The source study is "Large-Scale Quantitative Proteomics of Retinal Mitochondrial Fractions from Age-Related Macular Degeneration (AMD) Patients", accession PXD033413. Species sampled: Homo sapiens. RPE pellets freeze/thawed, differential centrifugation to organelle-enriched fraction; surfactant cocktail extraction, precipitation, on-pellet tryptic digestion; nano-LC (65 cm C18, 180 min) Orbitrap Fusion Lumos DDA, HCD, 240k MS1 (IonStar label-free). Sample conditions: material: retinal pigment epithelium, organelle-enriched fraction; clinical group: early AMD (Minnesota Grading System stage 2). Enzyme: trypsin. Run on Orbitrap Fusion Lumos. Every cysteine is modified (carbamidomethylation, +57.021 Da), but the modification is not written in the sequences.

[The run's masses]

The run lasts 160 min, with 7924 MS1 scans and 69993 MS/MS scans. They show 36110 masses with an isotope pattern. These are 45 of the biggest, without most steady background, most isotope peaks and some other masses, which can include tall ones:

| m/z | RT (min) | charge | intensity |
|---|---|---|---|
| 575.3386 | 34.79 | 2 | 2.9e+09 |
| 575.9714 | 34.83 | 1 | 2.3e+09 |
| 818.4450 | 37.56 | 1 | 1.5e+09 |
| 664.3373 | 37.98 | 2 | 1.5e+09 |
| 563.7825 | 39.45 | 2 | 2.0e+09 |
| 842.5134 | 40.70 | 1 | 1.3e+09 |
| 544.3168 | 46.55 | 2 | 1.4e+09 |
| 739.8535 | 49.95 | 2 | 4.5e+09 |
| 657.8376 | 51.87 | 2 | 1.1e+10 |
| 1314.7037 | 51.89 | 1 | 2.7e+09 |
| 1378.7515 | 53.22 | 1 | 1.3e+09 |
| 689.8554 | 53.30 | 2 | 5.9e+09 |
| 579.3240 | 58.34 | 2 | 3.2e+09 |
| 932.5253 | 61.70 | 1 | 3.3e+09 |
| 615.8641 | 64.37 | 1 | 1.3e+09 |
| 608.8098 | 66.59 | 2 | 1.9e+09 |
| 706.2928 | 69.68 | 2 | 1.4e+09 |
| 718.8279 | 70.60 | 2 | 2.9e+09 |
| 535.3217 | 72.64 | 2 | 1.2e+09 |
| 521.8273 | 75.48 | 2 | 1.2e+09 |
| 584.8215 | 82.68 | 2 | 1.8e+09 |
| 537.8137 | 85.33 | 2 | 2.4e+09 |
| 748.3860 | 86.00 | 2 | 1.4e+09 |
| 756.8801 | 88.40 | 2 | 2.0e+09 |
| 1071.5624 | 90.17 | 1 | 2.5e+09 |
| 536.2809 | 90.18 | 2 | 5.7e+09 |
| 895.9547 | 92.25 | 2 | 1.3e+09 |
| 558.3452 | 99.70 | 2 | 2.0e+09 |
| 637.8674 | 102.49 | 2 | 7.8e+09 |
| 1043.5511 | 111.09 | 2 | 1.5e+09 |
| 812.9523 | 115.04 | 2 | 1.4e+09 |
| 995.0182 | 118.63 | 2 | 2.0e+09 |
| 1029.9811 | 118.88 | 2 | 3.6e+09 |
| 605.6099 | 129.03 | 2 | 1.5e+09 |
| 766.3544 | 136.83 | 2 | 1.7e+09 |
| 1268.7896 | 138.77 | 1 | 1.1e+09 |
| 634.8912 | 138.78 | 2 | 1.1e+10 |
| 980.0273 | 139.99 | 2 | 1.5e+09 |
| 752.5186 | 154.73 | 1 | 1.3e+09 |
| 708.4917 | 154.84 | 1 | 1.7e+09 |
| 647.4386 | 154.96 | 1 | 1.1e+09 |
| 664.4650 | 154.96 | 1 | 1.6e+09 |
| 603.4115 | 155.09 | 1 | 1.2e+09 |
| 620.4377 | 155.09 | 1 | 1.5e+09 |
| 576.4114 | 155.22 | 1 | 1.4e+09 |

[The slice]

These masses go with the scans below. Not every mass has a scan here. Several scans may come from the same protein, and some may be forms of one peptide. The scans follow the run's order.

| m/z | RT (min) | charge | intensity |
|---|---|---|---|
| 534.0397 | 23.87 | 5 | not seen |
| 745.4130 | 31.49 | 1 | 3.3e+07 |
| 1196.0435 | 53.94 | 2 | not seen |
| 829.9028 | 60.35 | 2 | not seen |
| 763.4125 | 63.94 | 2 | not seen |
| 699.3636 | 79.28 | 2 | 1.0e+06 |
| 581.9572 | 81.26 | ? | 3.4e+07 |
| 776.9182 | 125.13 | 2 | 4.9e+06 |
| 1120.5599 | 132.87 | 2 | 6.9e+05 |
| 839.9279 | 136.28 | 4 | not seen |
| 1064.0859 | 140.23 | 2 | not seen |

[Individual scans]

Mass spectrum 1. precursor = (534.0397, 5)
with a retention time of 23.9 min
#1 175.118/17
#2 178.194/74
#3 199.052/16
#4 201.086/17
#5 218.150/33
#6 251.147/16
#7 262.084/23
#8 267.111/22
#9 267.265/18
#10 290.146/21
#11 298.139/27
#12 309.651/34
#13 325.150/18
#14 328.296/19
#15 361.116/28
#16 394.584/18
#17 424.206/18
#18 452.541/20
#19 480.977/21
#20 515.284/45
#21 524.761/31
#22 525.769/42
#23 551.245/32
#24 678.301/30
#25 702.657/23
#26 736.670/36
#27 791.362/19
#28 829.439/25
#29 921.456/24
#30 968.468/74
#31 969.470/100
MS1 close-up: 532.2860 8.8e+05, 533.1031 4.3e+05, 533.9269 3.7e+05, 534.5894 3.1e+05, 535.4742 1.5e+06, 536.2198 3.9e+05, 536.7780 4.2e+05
Best candidate: CEAVTADSRPHSPQYPHDGRDDR, 90%
Protein: 5,6-dihydroxyindole-2-carboxylic acid oxidase (TYRP1, P17643)
Fragment ions: 175.118 is y1 | 290.146 is y2 | 309.651 is y5^2+ | 678.301 is y11^2+ | 452.541 is y11^3+ | 702.657 is y18^3+ | 361.116 is b3 | 262.084 is a2

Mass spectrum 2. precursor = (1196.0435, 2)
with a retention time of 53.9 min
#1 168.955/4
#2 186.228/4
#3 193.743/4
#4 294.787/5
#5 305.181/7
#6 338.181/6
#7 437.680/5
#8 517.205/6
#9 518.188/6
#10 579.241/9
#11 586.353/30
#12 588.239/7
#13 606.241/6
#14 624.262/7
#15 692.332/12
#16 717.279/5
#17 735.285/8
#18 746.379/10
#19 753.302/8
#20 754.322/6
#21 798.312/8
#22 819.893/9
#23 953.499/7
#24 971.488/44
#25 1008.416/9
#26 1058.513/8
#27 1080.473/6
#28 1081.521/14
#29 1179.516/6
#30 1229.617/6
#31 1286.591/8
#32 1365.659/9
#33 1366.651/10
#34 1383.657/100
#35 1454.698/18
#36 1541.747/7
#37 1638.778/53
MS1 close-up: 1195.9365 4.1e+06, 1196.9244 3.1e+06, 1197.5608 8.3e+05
Best candidate: SSSSFGAEPSAPGGGGSPGACPALGTK, 90%
Protein: Reticulon-3 (RTN3, O95197)
Fragment ions: 305.181 is y3 | 586.353 is y6 | 746.379 is y7 | 971.488 is y10 | 1058.513 is y11 | 1286.591 is y15 | 1383.657 is y16 | 692.332 is y16^2+ | 1454.698 is y17 | 1541.747 is y18 | 1638.778 is y19 | 819.893 is y19^2+ | 624.262 is b7 | 753.302 is b8 | 1008.416 is b11 | 953.499 is y10-18 | 1365.659 is y16-18 | 1366.651 is y16-17 | 606.241 is b7-18 | 735.285 is b8-18

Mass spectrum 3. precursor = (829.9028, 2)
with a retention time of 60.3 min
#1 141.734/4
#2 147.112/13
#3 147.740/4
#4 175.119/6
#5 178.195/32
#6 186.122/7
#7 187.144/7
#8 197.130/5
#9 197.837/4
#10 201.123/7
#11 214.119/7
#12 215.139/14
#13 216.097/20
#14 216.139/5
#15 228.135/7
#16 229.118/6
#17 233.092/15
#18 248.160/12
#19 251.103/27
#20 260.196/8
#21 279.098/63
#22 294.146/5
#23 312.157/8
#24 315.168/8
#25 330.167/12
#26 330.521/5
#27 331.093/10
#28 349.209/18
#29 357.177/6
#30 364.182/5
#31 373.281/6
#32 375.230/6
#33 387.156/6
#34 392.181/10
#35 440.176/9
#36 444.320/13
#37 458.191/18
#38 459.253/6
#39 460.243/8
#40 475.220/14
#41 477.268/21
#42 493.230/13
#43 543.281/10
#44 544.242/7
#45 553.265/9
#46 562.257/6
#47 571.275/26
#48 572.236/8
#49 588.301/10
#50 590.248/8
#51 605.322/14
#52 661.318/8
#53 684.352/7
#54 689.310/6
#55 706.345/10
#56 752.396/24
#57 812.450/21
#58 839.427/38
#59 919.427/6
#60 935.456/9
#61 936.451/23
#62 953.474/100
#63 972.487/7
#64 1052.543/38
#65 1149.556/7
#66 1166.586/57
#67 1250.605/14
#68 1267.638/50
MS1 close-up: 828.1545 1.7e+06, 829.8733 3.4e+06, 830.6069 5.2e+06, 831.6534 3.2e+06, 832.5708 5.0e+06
Best candidate: YDITNVNSFQQTTK, 99%
Protein: Ras-related protein Rab-6A (RAB6A, P20340) (or a close relative)
Fragment ions: 147.112 is y1 | 248.160 is y2 | 349.209 is y3 | 477.268 is y4 | 605.322 is y5 | 752.396 is y6 | 839.427 is y7 | 953.474 is y8 | 1052.543 is y9 | 1166.586 is y10 | 1267.638 is y11 | 279.098 is b2 | 392.181 is b3 | 493.230 is b4 | 706.345 is b6 | 459.253 is y4-18 | 460.243 is y4-17 | 588.301 is y5-17 | 935.456 is y8-18 | 936.451 is y8-17 | 1149.556 is y10-17 | 1250.605 is y11-17 | 475.220 is b4-18 | 590.248 is b5-17 | 689.310 is b6-17 | 251.103 is a2 | 364.182 is a3 | 186.122 is internal NV-28 | 187.144 is internal IT-28 | 197.130 is internal IT-18 | 201.123 is internal DI-28 | 214.119 is internal NV | 215.139 is internal IT | 216.097 is internal TN | 229.118 is internal DI | 312.157 is internal DIT-18 | 315.168 is internal TNV | 330.167 is internal DIT

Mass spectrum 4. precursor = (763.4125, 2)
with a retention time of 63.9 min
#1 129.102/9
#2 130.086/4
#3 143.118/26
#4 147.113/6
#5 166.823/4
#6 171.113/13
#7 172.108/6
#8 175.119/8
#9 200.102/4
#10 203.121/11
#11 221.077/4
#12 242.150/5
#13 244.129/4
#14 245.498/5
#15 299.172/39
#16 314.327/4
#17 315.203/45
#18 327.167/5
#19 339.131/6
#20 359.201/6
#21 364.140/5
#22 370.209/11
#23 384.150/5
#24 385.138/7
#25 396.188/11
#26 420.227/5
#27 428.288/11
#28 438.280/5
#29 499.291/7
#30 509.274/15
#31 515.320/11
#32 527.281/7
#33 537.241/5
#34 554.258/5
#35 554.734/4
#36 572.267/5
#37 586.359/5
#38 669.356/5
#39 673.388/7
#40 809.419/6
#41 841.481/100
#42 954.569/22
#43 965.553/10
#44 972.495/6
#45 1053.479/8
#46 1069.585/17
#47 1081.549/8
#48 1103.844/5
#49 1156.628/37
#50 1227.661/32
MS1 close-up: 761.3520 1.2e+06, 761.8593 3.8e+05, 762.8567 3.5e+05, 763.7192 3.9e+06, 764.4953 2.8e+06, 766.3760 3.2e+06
Best candidate: GLQASDLPASASLPAK, 99%
Protein: Amino acid transporter heavy chain SLC3A2 (SLC3A2, P08195)
Fragment ions: 147.113 is y1 | 315.203 is y3 | 428.288 is y4 | 515.320 is y5 | 586.359 is y6 | 673.388 is y7 | 841.481 is y9 | 954.569 is y10 | 1069.585 is y11 | 1156.628 is y12 | 1227.661 is y13 | 171.113 is b2 | 299.172 is b3 | 370.209 is b4 | 572.267 is b6 | 129.102 is y1-18 | 130.086 is y1-17 | 669.356 is y14-18^2+ | 554.258 is b6-18 | 143.118 is a2 | 172.108 is internal QA-28 | 200.102 is internal QA | 242.150 is internal LQ | 327.167 is internal PASA | 527.281 is internal PASASL

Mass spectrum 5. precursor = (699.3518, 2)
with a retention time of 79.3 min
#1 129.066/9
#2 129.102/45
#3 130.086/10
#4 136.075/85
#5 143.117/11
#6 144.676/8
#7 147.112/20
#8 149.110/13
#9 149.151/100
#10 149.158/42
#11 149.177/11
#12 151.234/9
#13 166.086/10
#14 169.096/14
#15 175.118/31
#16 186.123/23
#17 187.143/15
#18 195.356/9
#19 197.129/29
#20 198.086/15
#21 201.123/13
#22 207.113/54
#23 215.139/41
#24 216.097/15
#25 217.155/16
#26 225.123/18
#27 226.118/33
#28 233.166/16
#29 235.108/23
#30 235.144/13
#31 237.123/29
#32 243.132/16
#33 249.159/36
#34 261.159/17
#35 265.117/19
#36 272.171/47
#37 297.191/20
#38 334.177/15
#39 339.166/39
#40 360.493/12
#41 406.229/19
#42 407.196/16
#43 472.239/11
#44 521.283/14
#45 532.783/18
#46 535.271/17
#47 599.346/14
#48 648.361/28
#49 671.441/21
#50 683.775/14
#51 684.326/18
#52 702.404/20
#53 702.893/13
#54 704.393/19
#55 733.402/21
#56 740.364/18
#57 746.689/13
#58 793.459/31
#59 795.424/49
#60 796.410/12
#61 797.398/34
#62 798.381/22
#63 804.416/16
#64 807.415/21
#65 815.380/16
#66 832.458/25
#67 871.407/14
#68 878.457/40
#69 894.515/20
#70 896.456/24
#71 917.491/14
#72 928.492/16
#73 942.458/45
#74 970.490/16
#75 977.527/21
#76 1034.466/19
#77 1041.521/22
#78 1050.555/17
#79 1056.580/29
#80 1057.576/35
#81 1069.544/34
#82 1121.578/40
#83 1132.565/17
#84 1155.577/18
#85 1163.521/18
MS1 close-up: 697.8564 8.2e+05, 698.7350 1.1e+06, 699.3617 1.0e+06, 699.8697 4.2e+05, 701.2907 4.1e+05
Best candidate: ELNVM[Oxidation]FIETSAK, 99%
Protein: Ras-related protein Rab-6A (RAB6A, P20340)
Fragment ions: 147.112 is y1 | 406.229 is y4 | 535.271 is y5 | 648.361 is y6 | 795.424 is y7 | 942.458 is y8 | 1041.521 is y9 | 1155.577 is y10 | 243.132 is b2 | 129.102 is y1-18 | 130.086 is y1-17 | 201.123 is y2-17 | 878.457 is y8-64 | 977.527 is y9-64 | 225.123 is b2-18 | 339.166 is b3-18 | 1163.521 is b10-17 | 215.139 is a2

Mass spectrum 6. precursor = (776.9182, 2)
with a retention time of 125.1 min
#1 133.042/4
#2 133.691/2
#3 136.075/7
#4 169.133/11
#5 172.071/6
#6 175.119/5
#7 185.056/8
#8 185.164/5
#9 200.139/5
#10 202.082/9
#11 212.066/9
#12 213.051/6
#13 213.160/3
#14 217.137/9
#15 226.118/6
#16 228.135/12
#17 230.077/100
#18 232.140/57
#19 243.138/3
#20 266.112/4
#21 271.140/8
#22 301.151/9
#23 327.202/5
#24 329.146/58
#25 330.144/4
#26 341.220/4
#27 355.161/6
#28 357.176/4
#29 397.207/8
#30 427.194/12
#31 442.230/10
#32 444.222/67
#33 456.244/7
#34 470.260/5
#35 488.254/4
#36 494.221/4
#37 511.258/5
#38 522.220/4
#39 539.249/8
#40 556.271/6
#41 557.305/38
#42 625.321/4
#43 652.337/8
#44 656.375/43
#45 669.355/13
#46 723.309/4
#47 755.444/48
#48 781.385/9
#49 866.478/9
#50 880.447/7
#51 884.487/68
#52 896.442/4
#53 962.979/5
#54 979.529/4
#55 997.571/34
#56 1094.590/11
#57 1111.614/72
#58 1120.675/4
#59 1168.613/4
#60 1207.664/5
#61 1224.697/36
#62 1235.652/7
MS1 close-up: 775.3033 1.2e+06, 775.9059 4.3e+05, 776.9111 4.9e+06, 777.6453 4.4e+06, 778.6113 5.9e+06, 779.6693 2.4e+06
Best candidate: DNVLNLEVVLPDGR, 99%
Protein: Probable D-lactate dehydrogenase, mitochondrial (LDHD, Q86WU2)
Fragment ions: 175.119 is y1 | 232.140 is y2 | 444.222 is y4 | 557.305 is y5 | 656.375 is y6 | 755.444 is y7 | 884.487 is y8 | 997.571 is y9 | 1111.614 is y10 | 1224.697 is y11 | 230.077 is b2 | 329.146 is b3 | 442.230 is b4 | 556.271 is b5 | 669.355 is b6 | 330.144 is y3-17 | 427.194 is y4-17 | 866.478 is y8-18 | 1094.590 is y10-17 | 1207.664 is y11-17 | 212.066 is b2-18 | 213.051 is b2-17 | 539.249 is b5-17 | 652.337 is b6-17 | 880.447 is b8-17 | 202.082 is a2 | 301.151 is a3 | 185.164 is internal VL-28 | 200.139 is internal LN-28 | 213.160 is internal VL | 228.135 is internal LN | 327.202 is internal NVL | 341.220 is internal LNL | 357.176 is internal NLE | 456.244 is internal NLEV | 470.260 is internal LNLE

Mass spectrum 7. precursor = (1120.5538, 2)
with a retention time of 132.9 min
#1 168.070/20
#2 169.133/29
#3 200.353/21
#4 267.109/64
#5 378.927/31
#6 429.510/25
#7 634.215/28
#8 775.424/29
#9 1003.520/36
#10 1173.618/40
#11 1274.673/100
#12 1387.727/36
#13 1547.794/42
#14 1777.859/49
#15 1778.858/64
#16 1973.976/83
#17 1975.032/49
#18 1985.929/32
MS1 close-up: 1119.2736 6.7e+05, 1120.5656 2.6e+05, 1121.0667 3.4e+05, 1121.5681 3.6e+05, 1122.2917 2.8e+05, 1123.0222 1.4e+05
Best candidate: EHPVTECITGLDLVQEMIR, 90%
Protein: Propionyl-CoA carboxylase alpha chain, mitochondrial (PCCA, P05165)
Fragment ions: 775.424 is y6 | 1003.520 is y8 | 1173.618 is y10 | 1274.673 is y11 | 1547.794 is y13 | 1777.859 is y15 | 1973.976 is y17 | 267.109 is b2 | 1778.858 is y15 isotope

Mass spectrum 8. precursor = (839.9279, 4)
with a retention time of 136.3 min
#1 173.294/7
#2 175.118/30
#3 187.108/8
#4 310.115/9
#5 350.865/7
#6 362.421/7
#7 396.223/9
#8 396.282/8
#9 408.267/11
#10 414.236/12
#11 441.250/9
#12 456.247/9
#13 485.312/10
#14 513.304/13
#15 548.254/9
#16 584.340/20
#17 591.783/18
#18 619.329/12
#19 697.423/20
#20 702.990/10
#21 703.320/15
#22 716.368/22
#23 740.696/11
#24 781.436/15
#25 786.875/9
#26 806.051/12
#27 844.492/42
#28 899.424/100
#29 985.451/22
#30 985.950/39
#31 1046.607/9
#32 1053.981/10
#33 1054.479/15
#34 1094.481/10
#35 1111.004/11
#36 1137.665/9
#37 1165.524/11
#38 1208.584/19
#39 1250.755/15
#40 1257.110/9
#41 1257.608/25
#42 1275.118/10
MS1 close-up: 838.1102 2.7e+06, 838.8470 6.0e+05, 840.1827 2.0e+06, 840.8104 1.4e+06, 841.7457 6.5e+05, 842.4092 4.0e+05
Best candidate: KGDLVAIFPPVLHGDPEIFEAPEEFRYDR, 90%
Protein: Cytochrome P450 7B1 (CYP7B1, O75881)
Fragment ions: 175.118 is y1 | 591.783 is y9^2+ | 899.424 is y14^2+ | 985.451 is y16^2+ | 1053.981 is y17^2+ | 702.990 is y17^3+ | 1208.584 is y20^2+ | 806.051 is y20^3+ | 1257.110 is y21^2+ | 414.236 is b4 | 513.304 is b5 | 584.340 is b6 | 697.423 is b7 | 844.492 is b8 | 1137.665 is b11 | 1250.755 is b12 | 1094.481 is y8-17 | 1165.524 is y9-17 | 396.223 is b4-18 | 485.312 is a5 | 310.115 is internal HGD | 441.250 is internal FPPV | 703.320 is y17^3+ isotope | 985.950 is y16^2+ isotope | 1054.479 is y17^2+ isotope | 1257.608 is y21^2+ isotope

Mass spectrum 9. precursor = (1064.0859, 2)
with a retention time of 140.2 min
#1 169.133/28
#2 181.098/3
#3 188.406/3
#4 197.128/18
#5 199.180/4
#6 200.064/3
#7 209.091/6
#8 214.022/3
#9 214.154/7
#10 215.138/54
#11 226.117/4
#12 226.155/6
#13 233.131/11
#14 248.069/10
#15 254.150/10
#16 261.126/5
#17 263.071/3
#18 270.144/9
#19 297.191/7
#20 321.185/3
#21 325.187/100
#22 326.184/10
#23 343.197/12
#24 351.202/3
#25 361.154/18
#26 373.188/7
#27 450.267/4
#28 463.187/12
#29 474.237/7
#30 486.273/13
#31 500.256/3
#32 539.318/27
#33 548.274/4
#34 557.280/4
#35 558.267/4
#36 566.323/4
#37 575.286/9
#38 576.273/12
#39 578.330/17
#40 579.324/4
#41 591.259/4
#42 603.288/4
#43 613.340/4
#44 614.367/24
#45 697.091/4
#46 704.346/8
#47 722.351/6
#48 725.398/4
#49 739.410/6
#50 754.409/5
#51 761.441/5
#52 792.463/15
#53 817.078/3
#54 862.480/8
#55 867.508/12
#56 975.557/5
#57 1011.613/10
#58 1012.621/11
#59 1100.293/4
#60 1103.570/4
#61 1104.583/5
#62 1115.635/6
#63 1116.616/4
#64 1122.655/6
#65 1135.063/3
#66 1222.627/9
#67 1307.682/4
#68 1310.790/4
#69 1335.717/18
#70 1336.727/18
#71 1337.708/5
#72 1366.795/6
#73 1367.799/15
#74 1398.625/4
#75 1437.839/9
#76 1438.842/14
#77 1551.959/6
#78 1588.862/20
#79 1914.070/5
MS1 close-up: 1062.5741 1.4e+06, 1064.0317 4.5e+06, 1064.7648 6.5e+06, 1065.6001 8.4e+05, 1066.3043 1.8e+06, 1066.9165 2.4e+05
Best candidate: SCLITFKPGAFIPGVPVQPV, 99%
Protein: Lysophosphatidylcholine acyltransferase 2 (LPCAT2, Q7L5N7)
Fragment ions: 215.138 is y2 | 343.197 is y3 | 539.318 is y5 | 792.463 is y8 | 248.069 is b2 | 361.154 is b3 | 474.237 is b4 | 575.286 is b5 | 722.351 is b6 | 1222.627 is b11 | 1335.717 is b12 | 1588.862 is b15 | 197.128 is y2-18 | 325.187 is y3-18 | 557.280 is b5-18 | 704.346 is b6-18 | 226.117 is internal PGA | 254.150 is internal PGV | 351.202 is internal PGVP | 373.188 is internal PGAF | 450.267 is internal PGVPV | 486.273 is internal PGAFI | 578.330 is internal PGVPVQ | 1336.727 is b12 isotope

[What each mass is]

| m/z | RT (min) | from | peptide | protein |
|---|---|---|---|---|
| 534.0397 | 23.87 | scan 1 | CEAVTADSRPHSPQYPHDGRDDR | TYRP1 |
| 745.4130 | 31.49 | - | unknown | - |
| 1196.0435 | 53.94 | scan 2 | SSSSFGAEPSAPGGGGSPGACPALGTK | RTN3 |
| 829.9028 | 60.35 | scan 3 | YDITNVNSFQQTTK | RAB6A (or a close relative) |
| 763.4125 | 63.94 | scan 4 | GLQASDLPASASLPAK | SLC3A2 |
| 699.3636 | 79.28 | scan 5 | ELNVM[Oxidation]FIETSAK | RAB6A |
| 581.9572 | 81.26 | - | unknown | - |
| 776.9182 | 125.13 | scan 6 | DNVLNLEVVLPDGR | LDHD |
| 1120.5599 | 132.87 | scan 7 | EHPVTECITGLDLVQEMIR | PCCA |
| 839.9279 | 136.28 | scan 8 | KGDLVAIFPPVLHGDPEIFEAPEEFRYDR | CYP7B1 |
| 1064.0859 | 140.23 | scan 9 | SCLITFKPGAFIPGVPVQPV | LPCAT2 |

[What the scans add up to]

- Scans 3 and 5: 2 peptides of Ras-related protein Rab-6A (RAB6A, P20340). These scans cover residues 93-106 and 147-158 of its 208 residues. 1 of the peptides could also come from a close relative.